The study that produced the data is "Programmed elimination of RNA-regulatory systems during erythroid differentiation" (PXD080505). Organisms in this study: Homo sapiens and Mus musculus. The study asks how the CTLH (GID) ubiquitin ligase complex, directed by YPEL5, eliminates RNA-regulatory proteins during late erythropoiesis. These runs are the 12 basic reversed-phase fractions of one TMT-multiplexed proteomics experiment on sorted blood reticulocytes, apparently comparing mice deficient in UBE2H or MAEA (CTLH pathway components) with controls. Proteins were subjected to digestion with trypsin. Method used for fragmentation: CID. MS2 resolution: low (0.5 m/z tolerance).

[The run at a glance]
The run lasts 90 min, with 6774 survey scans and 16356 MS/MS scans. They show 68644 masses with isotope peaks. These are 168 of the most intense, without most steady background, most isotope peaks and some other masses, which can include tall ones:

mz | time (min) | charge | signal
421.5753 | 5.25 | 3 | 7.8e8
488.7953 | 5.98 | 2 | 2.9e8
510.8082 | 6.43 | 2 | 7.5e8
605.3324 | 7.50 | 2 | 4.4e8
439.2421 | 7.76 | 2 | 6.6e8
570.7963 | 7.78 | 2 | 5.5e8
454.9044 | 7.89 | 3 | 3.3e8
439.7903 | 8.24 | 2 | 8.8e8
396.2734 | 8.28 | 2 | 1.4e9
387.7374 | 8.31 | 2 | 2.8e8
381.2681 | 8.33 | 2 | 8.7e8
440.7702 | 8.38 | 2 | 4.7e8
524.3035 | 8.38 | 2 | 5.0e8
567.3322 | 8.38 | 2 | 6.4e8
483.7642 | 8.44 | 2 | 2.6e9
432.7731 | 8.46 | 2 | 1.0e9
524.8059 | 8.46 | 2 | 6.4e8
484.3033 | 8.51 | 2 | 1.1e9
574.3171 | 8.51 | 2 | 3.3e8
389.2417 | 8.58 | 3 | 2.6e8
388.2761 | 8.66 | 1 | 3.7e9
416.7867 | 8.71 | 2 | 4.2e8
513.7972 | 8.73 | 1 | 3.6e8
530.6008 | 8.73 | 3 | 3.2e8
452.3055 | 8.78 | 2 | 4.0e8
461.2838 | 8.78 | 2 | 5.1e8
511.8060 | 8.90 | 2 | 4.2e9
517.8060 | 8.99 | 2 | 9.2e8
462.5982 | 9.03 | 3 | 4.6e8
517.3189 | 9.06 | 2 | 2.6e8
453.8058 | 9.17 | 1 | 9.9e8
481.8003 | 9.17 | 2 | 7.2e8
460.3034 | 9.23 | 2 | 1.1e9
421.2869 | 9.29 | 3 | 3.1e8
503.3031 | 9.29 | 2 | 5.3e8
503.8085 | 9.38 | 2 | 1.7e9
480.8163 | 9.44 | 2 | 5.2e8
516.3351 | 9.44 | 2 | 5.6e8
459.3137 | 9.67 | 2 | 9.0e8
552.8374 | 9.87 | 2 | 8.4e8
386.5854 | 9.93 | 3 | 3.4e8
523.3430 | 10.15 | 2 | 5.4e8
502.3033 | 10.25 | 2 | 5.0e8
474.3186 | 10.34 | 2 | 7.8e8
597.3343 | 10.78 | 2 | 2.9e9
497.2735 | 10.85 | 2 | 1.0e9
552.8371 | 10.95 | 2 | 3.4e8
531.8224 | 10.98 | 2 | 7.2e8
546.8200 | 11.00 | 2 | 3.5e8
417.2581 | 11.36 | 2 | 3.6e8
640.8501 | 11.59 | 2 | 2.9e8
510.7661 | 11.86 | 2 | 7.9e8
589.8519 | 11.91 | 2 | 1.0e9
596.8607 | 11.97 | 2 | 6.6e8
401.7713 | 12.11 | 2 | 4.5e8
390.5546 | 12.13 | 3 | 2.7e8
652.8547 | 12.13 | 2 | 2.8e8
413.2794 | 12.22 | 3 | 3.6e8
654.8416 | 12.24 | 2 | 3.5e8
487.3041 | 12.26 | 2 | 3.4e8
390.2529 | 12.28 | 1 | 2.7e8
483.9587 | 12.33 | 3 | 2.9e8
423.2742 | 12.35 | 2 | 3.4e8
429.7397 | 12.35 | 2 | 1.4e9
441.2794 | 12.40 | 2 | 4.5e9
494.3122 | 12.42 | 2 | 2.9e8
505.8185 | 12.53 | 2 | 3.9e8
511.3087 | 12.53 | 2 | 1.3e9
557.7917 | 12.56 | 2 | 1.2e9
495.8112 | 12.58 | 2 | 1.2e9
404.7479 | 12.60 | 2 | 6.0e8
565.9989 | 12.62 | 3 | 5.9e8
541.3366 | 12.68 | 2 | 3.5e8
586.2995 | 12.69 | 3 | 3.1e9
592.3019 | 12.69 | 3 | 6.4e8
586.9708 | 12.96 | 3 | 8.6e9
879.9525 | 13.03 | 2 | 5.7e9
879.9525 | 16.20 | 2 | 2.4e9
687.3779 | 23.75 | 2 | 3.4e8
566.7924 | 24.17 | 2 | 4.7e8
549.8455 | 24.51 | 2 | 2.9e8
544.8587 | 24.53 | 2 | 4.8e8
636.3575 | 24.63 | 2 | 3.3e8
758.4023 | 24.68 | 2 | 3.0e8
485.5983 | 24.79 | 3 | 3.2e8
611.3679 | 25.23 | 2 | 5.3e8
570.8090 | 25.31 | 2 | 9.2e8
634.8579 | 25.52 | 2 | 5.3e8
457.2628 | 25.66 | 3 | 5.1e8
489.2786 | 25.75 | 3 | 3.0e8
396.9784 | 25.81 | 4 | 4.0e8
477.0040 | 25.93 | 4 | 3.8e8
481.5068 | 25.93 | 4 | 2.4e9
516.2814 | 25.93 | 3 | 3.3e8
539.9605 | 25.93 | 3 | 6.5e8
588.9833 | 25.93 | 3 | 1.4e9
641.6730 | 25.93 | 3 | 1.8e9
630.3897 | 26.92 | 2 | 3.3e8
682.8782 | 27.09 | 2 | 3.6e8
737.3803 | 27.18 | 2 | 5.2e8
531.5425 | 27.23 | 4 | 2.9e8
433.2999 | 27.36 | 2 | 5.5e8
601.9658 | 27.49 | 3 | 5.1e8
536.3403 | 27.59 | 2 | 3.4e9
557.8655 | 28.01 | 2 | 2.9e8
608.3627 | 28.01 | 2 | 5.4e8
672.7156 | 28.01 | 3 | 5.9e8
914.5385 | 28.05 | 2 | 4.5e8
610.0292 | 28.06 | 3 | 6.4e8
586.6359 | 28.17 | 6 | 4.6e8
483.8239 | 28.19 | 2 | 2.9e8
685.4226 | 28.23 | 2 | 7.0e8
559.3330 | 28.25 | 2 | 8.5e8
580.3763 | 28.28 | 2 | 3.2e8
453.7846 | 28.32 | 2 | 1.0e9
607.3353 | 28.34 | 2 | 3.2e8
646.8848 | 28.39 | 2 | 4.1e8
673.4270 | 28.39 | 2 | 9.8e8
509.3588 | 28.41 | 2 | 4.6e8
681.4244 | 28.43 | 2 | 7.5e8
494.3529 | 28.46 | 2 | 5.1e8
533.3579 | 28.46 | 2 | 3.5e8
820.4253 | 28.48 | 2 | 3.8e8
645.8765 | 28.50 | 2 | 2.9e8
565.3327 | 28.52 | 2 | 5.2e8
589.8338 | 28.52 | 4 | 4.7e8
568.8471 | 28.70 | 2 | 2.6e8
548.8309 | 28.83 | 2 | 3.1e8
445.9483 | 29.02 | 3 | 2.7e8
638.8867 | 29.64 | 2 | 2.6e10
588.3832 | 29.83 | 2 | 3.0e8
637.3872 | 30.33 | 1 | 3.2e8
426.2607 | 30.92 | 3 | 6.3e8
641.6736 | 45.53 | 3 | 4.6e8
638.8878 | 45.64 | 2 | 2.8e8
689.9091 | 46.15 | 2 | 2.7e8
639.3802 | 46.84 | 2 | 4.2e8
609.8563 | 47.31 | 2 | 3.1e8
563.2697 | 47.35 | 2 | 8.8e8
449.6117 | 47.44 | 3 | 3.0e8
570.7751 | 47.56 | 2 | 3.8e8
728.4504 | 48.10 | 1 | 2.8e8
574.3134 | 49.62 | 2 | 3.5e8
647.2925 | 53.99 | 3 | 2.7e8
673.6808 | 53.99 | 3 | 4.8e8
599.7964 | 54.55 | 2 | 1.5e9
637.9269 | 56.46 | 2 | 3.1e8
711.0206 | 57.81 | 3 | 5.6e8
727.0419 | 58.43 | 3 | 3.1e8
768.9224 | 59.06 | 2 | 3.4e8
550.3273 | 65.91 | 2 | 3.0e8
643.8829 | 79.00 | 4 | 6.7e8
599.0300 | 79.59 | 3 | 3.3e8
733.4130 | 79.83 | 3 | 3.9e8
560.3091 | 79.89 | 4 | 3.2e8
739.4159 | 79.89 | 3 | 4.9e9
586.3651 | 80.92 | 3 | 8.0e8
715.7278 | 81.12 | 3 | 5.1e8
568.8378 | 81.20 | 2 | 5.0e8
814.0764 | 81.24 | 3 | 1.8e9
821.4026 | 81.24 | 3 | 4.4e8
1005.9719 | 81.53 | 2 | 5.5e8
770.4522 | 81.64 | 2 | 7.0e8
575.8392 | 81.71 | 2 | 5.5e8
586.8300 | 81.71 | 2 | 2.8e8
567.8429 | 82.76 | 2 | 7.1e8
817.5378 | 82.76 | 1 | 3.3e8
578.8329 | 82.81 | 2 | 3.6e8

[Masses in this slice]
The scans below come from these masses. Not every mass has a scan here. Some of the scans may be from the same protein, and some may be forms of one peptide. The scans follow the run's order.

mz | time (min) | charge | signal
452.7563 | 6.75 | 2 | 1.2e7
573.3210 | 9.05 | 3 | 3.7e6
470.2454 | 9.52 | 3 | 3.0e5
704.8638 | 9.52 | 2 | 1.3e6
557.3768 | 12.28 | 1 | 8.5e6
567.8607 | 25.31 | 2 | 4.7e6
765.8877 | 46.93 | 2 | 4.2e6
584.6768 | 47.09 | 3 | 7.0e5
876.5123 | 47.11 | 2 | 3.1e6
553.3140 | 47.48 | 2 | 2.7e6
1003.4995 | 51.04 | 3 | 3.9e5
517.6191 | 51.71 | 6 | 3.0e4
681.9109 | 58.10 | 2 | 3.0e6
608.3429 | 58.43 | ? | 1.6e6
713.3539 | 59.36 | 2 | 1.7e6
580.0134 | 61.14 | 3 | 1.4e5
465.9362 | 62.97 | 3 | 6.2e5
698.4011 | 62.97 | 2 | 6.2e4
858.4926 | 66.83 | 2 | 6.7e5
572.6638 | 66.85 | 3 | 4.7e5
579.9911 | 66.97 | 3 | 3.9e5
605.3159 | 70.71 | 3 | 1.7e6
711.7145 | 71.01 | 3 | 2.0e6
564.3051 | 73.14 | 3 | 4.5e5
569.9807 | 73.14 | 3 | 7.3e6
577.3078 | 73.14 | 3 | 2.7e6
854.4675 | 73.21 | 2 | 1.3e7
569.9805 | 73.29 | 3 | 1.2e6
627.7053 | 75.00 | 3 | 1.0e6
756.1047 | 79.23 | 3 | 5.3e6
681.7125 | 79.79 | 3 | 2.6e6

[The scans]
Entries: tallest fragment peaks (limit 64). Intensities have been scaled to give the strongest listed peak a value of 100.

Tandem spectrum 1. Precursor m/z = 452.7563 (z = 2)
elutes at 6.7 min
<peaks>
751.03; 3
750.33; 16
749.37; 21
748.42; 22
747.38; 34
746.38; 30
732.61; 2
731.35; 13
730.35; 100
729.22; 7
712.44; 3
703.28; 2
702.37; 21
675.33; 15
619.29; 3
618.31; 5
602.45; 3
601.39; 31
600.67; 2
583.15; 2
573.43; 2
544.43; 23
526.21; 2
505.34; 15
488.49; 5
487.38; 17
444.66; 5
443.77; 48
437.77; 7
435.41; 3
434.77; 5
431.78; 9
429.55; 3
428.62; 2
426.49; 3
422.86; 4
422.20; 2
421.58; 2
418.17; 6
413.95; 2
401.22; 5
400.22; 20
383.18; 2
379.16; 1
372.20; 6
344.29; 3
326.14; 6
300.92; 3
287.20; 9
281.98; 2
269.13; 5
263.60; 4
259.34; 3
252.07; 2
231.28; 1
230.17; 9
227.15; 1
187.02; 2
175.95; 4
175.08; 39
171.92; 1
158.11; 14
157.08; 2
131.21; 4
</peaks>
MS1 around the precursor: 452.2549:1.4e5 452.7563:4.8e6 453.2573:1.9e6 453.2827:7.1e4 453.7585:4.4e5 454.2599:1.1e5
Rank 1: (tmt)-GISGGER
Match probability: 90%
Fragment ions:
730.35	b6
443.77	precursor-H2O^2
175.08	y1
601.39	b5
544.43	b4
702.37	a6
400.22	b2 or y4-H2O
487.38	b3
505.34	y5
158.11	y1-NH3
731.35	b6 13C
287.20	b1
372.20	a2
418.17	y4
488.49	b3 13C
618.31	y6
602.45	b5 13C
712.44	b6-H2O
259.34	a1

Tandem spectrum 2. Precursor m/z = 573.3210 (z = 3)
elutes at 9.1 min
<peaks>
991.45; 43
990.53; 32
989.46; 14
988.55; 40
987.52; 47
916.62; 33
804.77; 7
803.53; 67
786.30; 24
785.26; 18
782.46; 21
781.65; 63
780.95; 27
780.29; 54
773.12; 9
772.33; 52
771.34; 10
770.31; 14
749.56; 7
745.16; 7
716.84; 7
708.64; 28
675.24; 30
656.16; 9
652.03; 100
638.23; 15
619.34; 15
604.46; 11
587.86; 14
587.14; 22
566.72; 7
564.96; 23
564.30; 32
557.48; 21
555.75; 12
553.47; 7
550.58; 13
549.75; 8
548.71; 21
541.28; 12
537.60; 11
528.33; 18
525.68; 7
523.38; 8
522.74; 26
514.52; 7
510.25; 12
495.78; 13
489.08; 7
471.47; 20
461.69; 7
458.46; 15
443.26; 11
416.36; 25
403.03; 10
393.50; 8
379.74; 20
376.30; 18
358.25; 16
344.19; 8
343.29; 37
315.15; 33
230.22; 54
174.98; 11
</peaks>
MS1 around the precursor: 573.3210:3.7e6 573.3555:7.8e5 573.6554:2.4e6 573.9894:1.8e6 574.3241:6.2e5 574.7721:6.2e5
Rank 1: (tmt)-K(tmt)QAEEEELQR
Match probability: 99%
Fragment ions:
652.03	b7^2
803.53	y6
772.33	b9^2
708.64	b8^2
522.74	b5^2
416.36	y3
786.30	b3 or y6-NH3
587.14	b6^2 or b1
358.25	b2^2
174.98	y1
566.72	y9^2

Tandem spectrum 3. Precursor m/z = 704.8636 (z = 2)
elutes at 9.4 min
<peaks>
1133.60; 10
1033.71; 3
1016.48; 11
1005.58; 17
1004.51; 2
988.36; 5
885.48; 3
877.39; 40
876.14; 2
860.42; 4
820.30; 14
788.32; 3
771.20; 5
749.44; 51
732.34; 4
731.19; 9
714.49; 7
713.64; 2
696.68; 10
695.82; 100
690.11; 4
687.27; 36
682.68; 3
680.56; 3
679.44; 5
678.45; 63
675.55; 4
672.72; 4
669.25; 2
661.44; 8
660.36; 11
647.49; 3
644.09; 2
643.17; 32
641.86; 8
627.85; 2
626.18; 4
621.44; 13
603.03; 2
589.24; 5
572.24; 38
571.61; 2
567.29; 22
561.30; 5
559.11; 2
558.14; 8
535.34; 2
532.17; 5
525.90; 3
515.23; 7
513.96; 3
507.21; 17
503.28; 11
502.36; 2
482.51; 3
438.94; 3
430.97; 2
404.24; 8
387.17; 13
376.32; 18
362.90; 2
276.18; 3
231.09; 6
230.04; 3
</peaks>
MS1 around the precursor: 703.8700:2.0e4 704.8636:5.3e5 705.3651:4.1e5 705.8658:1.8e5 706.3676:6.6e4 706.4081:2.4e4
Rank 1: QFQQGAAGNMK(tmt)
Match probability: 99%
Fragment ions:
695.82	precursor-H2O^2
678.45	y4
749.44	y5
877.39	y7
572.24	b5-NH3
567.29	y9^2
376.32	y1
1005.58	y8
507.21	y2
820.30	y6
621.44	y3
387.17	b3-NH3
1016.48	b10-NH3
660.36	b6
503.28	y8^2
1133.60	y9
404.24	b3
515.23	b4-NH3
679.44	y4 13C
589.24	b5
561.30	a5
860.42	y7-NH3
885.48	b9-NH3
788.32	b8
276.18	b2

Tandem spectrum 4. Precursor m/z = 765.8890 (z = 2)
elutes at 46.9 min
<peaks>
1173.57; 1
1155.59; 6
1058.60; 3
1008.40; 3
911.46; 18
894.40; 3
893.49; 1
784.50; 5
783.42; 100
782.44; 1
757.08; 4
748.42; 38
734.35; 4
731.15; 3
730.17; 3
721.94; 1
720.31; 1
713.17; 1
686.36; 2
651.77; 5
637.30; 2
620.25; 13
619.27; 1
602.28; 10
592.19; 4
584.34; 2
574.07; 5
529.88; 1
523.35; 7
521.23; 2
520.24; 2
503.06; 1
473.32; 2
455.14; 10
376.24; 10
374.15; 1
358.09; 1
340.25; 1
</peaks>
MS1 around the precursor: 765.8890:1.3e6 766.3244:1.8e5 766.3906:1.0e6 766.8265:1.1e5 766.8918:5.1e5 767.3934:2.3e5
Rank 1: EVEDFQPYFK(tmt)
Match probability: 99%
Fragment ions:
783.42	y4
748.42	b6
911.46	y5
620.25	b5
602.28	b5-H2O
376.24	y1
455.14	b4-H2O
523.35	y2
651.77	y8^2
784.50	y4 13C
592.19	a5
757.08	precursor-H2O^2
1058.60	y6
731.15	b6-NH3
894.40	y5-NH3
730.17	b6-H2O
1008.40	b8
686.36	y3

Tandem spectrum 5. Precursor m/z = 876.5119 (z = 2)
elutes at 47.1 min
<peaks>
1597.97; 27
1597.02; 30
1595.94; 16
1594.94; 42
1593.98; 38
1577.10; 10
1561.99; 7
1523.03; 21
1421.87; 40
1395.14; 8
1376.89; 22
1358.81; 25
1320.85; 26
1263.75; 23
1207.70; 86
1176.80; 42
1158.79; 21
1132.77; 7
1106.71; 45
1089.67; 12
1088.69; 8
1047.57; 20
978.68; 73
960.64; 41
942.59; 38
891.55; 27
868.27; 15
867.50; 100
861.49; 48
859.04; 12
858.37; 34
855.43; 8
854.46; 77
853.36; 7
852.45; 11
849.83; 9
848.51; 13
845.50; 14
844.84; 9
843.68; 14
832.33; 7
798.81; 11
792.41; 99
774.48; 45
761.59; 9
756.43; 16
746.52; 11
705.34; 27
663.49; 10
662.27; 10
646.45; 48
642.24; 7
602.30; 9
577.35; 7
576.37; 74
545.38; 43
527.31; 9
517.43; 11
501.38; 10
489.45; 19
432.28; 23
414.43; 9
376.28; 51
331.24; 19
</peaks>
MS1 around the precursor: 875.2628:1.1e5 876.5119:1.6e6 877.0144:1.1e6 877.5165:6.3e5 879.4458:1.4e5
Rank 1: (tmt)-TTLTQSVSESLK(tmt)
Match probability: 99%
Fragment ions:
867.50	precursor-H2O^2
792.41	y5
1207.70	y9
576.37	y3
978.68	y7
376.28	y1
861.49	b6
646.45	b4
774.48	b5
1106.71	y8
545.38	b3
1176.80	b9
960.64	b7
1421.87	y11
942.59	b7-H2O
705.34	y4
891.55	y6
1320.85	y10
1358.81	b11-H2O
432.28	b2
1263.75	b10
1376.89	b11
1047.57	b8
489.45	y2
331.24	b1
756.43	b5-H2O
1089.67	y8-NH3
746.52	a5
517.43	a3
527.31	b3-H2O
414.43	b2-H2O
1088.69	y8-H2O
577.35	y3 13C

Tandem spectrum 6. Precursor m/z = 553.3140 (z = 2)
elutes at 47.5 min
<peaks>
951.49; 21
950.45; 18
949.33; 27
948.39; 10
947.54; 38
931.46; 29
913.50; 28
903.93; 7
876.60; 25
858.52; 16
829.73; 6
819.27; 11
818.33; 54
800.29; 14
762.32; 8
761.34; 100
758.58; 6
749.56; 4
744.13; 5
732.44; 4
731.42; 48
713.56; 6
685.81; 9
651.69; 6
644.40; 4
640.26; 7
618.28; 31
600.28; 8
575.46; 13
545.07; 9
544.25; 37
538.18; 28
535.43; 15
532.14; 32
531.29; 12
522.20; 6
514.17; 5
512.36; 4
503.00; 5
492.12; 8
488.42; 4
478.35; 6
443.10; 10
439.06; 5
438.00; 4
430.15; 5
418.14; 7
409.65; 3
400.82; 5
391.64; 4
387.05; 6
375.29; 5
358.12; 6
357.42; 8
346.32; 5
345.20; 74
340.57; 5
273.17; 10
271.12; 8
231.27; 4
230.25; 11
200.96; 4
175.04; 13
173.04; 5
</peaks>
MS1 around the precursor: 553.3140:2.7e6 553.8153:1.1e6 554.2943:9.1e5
Rank 1: (tmt)-DWSLSLR
Match probability: 99%
Fragment ions:
761.34	y6
345.20	b1
818.33	b5
731.42	b4
544.25	precursor-H2O^2
618.28	b3
931.46	b6
913.50	b6-H2O
800.29	b5-H2O
575.46	y5
175.04	y1
531.29	b2
819.27	b5 13C
600.28	b3-H2O
271.12	y2-NH3
762.32	y6 13C
358.12	y3-NH3
375.29	y3
732.44	b4 13C
488.42	y4

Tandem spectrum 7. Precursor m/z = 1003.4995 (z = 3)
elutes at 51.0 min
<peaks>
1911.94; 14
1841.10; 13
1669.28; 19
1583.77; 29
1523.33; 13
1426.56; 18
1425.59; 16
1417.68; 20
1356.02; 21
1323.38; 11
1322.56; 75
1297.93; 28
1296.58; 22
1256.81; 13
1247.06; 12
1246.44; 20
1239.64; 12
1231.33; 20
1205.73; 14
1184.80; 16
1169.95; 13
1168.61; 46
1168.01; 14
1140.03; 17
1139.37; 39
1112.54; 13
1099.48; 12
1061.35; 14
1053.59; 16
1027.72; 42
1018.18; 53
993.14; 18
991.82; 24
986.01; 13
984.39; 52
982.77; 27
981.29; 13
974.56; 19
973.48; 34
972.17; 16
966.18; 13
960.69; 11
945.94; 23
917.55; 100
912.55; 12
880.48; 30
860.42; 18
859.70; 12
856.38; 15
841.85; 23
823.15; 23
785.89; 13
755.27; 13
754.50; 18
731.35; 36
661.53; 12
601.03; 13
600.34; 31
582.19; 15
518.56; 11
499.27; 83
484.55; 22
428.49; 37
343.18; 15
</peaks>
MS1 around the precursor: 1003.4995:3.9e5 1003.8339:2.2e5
Rank 1: (tmt)-LQEANAQLAEQTC(cam)PHDLEMTPVQR
Match probability: 99%
Fragment ions:
499.27	y4
1322.56	y11
1018.18	b16^2
984.39	b7
1168.61	b9
1139.37	b18^2
731.35	y6
973.48	y8
600.34	y5 or b3
1583.77	y13
1417.68	b23^2
974.56	y8 13C
860.42	y7
1425.59	b11
343.18	b1
856.38	y14^2 or b6
1911.94	y16
1112.54	y19^2
1169.95	y20^2
1247.06	b20-NH3^2 or b20-H2O^2
1323.38	y11 13C

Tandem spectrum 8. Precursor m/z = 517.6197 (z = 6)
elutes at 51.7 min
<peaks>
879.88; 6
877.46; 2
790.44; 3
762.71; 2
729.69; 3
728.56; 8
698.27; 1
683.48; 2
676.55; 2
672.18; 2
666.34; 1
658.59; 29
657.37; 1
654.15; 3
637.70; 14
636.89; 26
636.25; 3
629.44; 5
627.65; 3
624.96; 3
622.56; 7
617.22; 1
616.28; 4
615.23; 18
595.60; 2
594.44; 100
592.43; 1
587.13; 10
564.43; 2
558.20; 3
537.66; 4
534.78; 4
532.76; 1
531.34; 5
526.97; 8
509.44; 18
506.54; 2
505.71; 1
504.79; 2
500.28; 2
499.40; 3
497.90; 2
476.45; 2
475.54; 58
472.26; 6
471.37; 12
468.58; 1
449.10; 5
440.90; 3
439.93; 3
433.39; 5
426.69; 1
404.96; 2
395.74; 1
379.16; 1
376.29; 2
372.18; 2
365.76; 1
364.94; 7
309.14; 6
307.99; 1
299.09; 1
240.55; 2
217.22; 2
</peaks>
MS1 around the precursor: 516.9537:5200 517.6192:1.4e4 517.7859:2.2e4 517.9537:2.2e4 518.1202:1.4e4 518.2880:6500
Rank 1: not identified

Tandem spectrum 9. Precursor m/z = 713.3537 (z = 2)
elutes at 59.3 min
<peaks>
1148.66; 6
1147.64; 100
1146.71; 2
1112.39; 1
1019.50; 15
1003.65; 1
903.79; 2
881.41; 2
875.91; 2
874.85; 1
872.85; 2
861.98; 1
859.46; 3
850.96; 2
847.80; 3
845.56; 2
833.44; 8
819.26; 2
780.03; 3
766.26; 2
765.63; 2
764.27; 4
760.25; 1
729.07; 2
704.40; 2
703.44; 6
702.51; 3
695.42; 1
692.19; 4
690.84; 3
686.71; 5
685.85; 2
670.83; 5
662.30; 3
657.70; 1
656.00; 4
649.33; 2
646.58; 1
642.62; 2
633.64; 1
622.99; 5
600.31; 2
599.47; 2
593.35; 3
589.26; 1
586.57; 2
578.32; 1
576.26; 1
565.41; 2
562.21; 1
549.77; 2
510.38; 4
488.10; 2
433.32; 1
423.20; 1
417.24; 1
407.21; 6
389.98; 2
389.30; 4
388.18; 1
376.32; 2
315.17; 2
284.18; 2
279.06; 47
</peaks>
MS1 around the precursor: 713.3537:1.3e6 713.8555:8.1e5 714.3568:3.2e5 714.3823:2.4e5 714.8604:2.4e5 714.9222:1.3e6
Rank 1: (tmt)-ASPNSFWQPY
Match probability: 99%
Fragment ions:
1147.64	b8
279.06	y2
1019.50	b7
833.44	b6
1148.66	b8 13C
407.21	y3
389.30	y3-H2O
593.35	y4

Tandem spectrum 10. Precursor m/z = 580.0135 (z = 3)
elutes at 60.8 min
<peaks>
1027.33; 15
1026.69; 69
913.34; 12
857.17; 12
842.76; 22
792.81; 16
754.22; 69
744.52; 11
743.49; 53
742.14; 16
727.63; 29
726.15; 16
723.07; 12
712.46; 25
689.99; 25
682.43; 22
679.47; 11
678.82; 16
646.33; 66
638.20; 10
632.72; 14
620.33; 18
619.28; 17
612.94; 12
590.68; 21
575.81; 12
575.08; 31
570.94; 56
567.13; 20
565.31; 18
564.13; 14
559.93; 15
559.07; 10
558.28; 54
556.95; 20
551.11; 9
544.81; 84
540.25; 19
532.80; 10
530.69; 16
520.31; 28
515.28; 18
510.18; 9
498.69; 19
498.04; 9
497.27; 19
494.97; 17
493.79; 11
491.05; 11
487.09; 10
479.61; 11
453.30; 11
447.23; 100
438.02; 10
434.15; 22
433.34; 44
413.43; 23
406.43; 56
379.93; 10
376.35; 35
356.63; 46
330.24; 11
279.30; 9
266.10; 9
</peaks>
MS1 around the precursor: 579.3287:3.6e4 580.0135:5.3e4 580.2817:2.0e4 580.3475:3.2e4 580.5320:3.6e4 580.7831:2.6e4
Rank 1: (tmt)-LGDLDVALHQAK(tmt)
Match probability: 99%
Fragment ions:
447.23	y2 or y10^3
1026.69	b8
646.33	b10^2
743.49	b5
376.35	y1
712.46	y4
498.69	y7^2
515.28	b3
744.52	b5 13C

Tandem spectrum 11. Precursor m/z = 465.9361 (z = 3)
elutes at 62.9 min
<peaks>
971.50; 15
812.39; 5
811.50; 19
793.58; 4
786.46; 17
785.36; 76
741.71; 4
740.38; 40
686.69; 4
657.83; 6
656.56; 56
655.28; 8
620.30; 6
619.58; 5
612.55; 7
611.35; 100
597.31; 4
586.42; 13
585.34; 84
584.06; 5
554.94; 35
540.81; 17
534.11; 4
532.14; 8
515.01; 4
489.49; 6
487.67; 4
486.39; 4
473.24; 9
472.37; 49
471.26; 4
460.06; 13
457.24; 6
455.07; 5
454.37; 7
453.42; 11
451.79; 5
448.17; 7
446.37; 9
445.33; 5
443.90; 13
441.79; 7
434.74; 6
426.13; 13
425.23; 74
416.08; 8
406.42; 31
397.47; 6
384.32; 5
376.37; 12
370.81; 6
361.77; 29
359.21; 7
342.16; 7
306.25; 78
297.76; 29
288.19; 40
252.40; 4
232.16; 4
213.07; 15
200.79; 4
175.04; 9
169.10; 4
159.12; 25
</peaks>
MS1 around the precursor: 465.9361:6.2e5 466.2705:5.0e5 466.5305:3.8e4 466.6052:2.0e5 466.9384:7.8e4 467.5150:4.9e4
Rank 1: (tmt)-ELLAEWHLR
Match probability: 99%
Fragment ions:
611.35	y4 or b8^2
585.34	b3
306.25	y4^2
785.36	b5
425.23	y3
472.37	b2
288.19	y2
740.38	y5
554.94	b7^2
406.42	y6^2
361.77	y5-H2O^2
159.12	W immonium
811.50	y6
786.46	b5 13C
213.07	y3^2
971.50	b6
586.42	b3 13C
460.06	precursor-H2O^3
426.13	y3 13C
473.24	b2 13C
175.04	y1
359.21	b1
370.81	y5^2
812.39	y6 13C
486.39	b6^2

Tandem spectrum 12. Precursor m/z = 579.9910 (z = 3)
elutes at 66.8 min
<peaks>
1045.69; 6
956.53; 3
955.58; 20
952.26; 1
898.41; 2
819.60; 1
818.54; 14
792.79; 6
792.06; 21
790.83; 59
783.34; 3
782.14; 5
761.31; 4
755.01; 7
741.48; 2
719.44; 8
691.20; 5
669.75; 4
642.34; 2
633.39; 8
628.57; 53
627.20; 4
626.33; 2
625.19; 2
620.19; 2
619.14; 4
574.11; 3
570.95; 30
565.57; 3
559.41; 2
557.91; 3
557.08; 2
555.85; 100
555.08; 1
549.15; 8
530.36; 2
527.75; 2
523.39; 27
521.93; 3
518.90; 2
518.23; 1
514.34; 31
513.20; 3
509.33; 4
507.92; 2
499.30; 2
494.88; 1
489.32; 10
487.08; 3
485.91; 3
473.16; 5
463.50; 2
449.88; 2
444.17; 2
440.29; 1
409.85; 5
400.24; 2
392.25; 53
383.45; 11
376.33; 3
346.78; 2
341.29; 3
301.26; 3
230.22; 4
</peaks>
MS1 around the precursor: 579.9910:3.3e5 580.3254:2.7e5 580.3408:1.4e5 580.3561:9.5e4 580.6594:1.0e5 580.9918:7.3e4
Rank 1: unknown

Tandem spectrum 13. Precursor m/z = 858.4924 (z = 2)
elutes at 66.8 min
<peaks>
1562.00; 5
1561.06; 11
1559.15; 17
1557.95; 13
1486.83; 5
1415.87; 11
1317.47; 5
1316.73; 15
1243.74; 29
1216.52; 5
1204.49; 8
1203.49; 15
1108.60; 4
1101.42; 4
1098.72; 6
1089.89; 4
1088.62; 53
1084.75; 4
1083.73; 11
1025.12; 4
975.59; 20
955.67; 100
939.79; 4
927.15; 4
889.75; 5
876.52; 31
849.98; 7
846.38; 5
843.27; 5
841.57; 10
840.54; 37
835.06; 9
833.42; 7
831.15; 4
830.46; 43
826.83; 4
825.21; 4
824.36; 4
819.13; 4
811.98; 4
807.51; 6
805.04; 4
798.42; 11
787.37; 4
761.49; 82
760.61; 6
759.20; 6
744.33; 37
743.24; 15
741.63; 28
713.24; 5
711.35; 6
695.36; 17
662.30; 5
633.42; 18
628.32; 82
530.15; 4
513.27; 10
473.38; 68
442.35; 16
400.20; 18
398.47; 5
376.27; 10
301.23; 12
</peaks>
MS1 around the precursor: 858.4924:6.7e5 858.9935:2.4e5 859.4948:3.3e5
Rank 1: (tmt)-AVLDLVDQC(cam)PK(tmt)
Match probability: 99%
Fragment ions:
955.67	b7
761.49	y4
628.32	b4
473.38	y2
1088.62	y7
840.54	b6
876.52	y5
1243.74	b9
741.63	b5
975.59	y6
400.20	b2
633.42	y3
1316.73	y9
1203.49	y8
301.23	b1
1083.73	b8
1415.87	y10
376.27	y1
841.57	b6 13C
513.27	b3
1204.49	y8 13C
1084.75	b8 13C

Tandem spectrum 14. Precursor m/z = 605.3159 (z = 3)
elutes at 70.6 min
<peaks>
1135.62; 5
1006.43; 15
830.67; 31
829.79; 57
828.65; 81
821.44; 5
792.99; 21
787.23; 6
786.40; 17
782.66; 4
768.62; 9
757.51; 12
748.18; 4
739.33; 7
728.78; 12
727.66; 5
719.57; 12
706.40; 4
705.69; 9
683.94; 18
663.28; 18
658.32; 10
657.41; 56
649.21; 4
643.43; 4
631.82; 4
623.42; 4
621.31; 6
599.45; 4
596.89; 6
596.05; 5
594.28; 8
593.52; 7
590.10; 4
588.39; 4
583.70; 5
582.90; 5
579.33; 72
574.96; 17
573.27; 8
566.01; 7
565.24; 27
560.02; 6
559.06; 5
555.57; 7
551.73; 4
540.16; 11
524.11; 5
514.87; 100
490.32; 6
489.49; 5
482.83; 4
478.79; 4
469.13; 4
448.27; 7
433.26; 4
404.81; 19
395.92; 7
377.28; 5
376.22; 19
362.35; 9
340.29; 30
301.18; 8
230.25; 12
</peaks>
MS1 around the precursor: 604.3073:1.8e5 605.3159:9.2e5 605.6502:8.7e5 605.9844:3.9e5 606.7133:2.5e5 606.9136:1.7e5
Rank 1: no reliable match

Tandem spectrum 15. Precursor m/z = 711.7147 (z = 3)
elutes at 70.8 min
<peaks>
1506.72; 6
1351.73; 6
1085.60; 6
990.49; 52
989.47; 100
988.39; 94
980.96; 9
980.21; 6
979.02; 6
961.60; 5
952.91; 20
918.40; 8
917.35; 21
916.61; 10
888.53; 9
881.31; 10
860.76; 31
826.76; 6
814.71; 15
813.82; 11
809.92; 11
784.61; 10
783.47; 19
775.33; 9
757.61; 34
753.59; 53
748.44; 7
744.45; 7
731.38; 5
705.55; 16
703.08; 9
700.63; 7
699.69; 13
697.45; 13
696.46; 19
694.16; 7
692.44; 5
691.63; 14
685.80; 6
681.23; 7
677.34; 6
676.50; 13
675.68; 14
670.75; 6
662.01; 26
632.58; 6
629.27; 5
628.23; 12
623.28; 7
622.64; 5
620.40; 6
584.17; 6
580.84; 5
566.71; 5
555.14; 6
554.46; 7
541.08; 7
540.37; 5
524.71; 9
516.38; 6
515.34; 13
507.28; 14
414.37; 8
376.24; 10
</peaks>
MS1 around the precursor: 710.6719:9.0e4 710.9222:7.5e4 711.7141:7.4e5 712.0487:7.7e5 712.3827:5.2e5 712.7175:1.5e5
Rank 1: no peptide assigned

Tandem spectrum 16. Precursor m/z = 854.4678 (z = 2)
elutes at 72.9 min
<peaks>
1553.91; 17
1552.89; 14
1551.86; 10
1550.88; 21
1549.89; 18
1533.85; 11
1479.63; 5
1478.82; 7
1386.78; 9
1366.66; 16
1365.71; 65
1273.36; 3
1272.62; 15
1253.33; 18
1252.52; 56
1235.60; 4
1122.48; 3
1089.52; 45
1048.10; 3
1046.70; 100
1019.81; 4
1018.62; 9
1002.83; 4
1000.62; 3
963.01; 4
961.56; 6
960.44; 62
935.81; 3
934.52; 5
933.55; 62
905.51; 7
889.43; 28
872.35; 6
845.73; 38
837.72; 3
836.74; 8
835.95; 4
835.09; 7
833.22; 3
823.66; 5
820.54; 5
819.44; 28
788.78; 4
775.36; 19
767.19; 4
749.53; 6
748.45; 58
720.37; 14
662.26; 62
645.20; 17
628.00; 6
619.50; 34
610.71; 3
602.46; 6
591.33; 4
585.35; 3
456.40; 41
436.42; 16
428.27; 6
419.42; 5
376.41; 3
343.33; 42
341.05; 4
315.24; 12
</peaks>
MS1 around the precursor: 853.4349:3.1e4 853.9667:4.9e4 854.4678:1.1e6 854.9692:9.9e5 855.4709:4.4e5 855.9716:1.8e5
Rank 1: (tmt)-LLYEANLPENFR
Match probability: 99%
Fragment ions:
1046.70	b7
1365.71	y11
960.44	y8
933.55	b6
662.26	y5
748.45	b4
1252.52	y10
1089.52	y9
343.33	b1
456.40	b2
845.73	precursor-H2O^2
619.50	b3
819.44	b5
889.43	y7
775.36	y6
1253.33	y10 13C
645.20	y5-NH3
436.42	y3 or y7-H2O^2
1366.66	y11 13C
1272.62	b9
720.37	a4
315.24	a1
1533.85	b11
1018.62	a7
1386.78	b10
905.51	a6
961.56	y8 13C
872.35	y7-NH3
428.27	a2
749.53	b4 13C
934.52	b6 13C
820.54	b5 13C
591.33	a3
1235.60	y10-NH3

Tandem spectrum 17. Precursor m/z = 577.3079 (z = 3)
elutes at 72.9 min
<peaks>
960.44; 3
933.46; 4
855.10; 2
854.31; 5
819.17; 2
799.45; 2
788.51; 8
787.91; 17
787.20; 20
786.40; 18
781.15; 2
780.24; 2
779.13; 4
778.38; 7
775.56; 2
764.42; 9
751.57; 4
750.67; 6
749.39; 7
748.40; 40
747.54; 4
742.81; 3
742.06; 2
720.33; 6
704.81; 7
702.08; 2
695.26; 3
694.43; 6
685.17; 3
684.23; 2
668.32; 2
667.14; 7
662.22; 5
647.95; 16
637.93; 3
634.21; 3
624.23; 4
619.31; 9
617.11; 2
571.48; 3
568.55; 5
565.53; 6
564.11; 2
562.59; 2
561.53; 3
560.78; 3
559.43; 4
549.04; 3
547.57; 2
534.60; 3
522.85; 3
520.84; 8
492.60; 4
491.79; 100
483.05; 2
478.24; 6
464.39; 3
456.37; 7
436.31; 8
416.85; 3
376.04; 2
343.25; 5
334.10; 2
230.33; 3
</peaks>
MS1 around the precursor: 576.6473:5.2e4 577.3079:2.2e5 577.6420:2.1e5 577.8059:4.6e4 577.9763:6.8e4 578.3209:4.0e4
Against scan 16, the neutral mass is about 21.98 Da heavier. Recurring here: that scan's b1, b2, b3, b4 and b6. Moved by the same mass: scan 16's y5 to 684.23.
Rank 1: (tmt)-LLYEANLPENFR, carrying a sodium ion in place of a proton (+21.982 Da) at an undetermined site
Match probability: 90%
Fragment ions:
491.79	y8^2
748.40	b4
647.95	b9^2
619.31	b3
436.31	y3
749.39	b4 13C
456.37	b2
694.43	y11^2
343.25	b1
933.46	b6
637.93	y10^2
684.23	y5

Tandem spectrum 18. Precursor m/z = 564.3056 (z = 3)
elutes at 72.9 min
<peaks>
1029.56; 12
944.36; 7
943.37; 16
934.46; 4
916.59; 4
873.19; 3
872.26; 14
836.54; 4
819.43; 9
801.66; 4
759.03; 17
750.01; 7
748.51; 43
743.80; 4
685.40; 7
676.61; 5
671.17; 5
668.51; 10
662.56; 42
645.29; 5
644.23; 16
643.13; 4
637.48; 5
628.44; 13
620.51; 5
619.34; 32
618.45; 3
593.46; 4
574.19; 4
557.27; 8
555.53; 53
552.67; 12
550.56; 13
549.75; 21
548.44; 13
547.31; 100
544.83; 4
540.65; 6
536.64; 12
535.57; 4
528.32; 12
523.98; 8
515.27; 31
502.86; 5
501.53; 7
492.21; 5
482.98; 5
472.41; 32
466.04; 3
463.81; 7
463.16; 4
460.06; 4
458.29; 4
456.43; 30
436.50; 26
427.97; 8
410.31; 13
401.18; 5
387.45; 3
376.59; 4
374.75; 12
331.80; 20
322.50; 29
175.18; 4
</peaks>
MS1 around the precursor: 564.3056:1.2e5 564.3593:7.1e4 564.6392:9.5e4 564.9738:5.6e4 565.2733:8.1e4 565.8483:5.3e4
Relative to scan 16, the neutral mass is about 17.03 Da lighter. Shared peaks include scan 16's b2, b3, b4, b5 and y5. Moved by the same mass: that scan's b6 to 916.59, b7 to 1029.56, y7 to 872.26, y8 to 943.37.
Rank 1: (tmt)-LLYEAN(-nh3)LPENFR
Match probability: 75%
Fragment ions:
547.31	y4-H2O
748.51	b4
662.56	y5
619.34	b3
472.41	y8^2
515.27	b7^2
456.43	b2
436.50	y3 or y7^2
331.80	y5^2
759.03	b11^2
943.37	y8
644.23	y5-H2O
872.26	y7
628.44	b9^2
548.44	y4-H2O 13C
410.31	b5^2
1029.56	b7
374.75	b4^2
536.64	y9^2
819.43	b5
427.97	y7-H2O^2
685.40	b10^2
944.36	y8 13C
620.51	b3 13C
645.29	y5-H2O 13C
175.18	y1
916.59	b6
873.19	y7 13C
618.45	y10^2

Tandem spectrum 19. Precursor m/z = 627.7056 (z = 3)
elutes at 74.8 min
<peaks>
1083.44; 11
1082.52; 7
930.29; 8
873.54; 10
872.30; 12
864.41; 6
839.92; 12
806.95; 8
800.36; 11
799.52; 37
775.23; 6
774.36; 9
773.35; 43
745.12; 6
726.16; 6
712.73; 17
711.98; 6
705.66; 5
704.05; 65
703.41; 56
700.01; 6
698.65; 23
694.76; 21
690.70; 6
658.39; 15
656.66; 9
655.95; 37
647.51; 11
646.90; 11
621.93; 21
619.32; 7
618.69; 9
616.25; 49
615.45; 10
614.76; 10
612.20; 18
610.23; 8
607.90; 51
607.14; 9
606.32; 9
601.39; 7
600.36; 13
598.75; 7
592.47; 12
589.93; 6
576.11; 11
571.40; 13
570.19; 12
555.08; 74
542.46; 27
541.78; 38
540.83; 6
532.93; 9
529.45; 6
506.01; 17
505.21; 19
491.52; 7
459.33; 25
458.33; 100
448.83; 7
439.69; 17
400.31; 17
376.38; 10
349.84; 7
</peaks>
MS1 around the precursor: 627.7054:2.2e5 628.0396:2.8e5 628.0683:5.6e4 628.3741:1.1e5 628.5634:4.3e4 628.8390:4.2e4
Rank 1: (tmt)-QVIQTPLVDSLPVSR
Match probability: 99%
Fragment ions:
458.33	y4
555.08	b8^2
703.41	b11-H2O^2
773.35	y7
541.78	y10^2
799.52	b5
655.95	b10^2
542.46	a3
459.33	y4 13C
621.93	precursor-H2O^3
712.73	b11^2 or y13^2
658.39	y6
571.40	y5
592.47	y11^2
800.36	b5 13C
646.90	b10-H2O^2
656.66	y12^2
774.36	y7 13C
1082.52	y10

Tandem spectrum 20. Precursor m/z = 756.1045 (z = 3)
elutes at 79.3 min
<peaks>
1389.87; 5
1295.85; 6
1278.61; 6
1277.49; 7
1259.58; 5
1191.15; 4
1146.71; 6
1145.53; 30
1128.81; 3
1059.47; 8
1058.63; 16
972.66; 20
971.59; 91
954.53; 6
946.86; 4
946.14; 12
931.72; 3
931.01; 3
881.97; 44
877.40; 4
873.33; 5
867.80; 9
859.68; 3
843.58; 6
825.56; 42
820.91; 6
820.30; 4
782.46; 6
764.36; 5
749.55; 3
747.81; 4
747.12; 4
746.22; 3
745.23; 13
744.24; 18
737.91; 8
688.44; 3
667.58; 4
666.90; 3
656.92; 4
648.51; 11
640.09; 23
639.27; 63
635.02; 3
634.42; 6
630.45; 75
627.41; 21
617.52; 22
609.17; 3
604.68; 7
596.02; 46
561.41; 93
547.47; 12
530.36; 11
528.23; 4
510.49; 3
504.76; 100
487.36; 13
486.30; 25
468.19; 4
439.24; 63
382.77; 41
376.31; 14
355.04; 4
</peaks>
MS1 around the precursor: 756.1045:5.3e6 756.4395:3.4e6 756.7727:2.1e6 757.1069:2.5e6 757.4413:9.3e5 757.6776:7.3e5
Rank 1: (tmt)-ANIVHLMLSSPEQIQK(tmt)
Match probability: 99%
Fragment ions:
504.76	b7^2
561.41	b8^2
971.59	y6
439.24	b6^2
596.02	b9-H2O^2
881.97	b14^2
825.56	b13^2
382.77	b5^2
1145.53	y8
486.30	y2-H2O or y6^2
617.52	y3
627.41	b4
972.66	y6 13C
1058.63	y7
376.31	y1
547.47	y12^3
946.14	b15^2
648.51	b10^2
1059.47	y7 13C
1146.71	y8 13C
954.53	y6-NH3
1295.85	b10
764.36	b5
1389.87	y10
528.23	b3

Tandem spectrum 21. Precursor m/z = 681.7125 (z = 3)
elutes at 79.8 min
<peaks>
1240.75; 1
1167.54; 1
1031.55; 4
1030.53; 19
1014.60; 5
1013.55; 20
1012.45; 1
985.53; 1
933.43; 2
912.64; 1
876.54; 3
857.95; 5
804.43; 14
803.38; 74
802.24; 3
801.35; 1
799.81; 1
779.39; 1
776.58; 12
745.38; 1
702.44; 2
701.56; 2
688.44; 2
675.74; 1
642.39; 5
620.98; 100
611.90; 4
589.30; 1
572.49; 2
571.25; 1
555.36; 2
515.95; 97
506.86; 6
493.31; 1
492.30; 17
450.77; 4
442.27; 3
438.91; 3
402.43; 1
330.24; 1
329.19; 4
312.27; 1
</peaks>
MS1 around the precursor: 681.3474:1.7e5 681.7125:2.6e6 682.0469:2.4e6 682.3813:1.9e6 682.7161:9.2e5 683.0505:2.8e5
Rank 1: (tmt)-FDPVDPLPGPHSLLPGR
Match probability: 99%
Fragment ions:
620.98	y12^2
515.95	y10^2
803.38	b5
1013.55	b7
1030.53	y10
492.30	b2
804.43	b5 13C
776.58	y15^2
506.86	y10-H2O^2
1014.60	b7 13C
857.95	b14^2
642.39	y6
450.77	b6^2
611.90	y12-H2O^2
329.19	y3
1031.55	y10 13C
442.27	y4
876.54	y8
438.91	y8^2
688.44	b4
933.43	y9
555.36	y5
493.31	b2 13C
589.30	b3
1240.75	y12

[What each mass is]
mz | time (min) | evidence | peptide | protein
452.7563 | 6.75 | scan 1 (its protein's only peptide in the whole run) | (tmt)-GISGGER | Abcg2 (or a close relative) (rests on one peptide)
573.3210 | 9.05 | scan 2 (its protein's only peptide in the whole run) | (tmt)-K(tmt)QAEEEELQR | Rbsn (rests on one peptide)
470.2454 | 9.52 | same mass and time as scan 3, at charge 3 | QFQQGAAGNMK(tmt) | Srp54
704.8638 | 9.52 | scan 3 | QFQQGAAGNMK(tmt) | Srp54
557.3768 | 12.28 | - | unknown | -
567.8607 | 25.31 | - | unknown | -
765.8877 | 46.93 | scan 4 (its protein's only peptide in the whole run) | EVEDFQPYFK(tmt) | Prxl2a (rests on one peptide)
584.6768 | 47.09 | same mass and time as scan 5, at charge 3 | (tmt)-TTLTQSVSESLK(tmt) | Cmpk2
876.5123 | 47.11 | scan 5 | (tmt)-TTLTQSVSESLK(tmt) | Cmpk2
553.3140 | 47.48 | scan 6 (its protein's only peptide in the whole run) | (tmt)-DWSLSLR | Spata13 (rests on one peptide)
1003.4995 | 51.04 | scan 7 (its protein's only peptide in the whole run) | (tmt)-LQEANAQLAEQTC(cam)PHDLEMTPVQR | Llgl1 (rests on one peptide)
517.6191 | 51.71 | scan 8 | unknown | -
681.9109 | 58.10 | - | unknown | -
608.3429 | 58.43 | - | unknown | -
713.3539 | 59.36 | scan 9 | (tmt)-ASPNSFWQPY | Setd3
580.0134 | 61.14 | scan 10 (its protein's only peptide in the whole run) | (tmt)-LGDLDVALHQAK(tmt) | KRT79 of Homo sapiens (or a close relative), a contaminant (rests on one peptide)
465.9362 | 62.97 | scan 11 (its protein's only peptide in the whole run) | (tmt)-ELLAEWHLR | Tmc6 (rests on one peptide)
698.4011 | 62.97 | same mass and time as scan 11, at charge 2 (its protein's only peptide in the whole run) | (tmt)-ELLAEWHLR | Tmc6 (rests on one peptide)
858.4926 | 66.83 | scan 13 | (tmt)-AVLDLVDQC(cam)PK(tmt) | Cmpk2
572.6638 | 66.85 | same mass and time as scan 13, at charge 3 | (tmt)-AVLDLVDQC(cam)PK(tmt) | Cmpk2
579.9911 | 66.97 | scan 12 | unknown | -
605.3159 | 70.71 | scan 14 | unknown | -
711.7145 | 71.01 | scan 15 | unknown | -
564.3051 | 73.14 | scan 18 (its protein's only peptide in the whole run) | (tmt)-LLYEAN(-nh3)LPENFR (uncertain) | Smap1, if the peptide is right (rests on one peptide)
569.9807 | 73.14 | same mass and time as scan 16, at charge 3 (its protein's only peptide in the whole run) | (tmt)-LLYEANLPENFR | Smap1 (rests on one peptide)
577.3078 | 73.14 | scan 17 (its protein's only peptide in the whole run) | (tmt)-LLYEANLPENFR, carrying a sodium ion in place of a proton (+21.982 Da) at an undetermined site | Smap1 (rests on one peptide)
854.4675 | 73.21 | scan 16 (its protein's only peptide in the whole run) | (tmt)-LLYEANLPENFR | Smap1 (rests on one peptide)
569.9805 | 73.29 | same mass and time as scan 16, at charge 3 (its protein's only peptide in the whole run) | (tmt)-LLYEANLPENFR | Smap1 (rests on one peptide)
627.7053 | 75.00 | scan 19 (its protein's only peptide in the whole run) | (tmt)-QVIQTPLVDSLPVSR | Sbf1 (rests on one peptide)
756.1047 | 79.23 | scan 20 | (tmt)-ANIVHLMLSSPEQIQK(tmt) | Cse1l
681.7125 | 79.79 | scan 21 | (tmt)-FDPVDPLPGPHSLLPGR | Fbxo7

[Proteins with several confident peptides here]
- Scans 5 and 13: 2 peptides of UMP-CMP kinase 2, mitochondrial (Cmpk2, Q3U5Q7). These scans cover residues 235-245 and 266-277 of its 447 residues.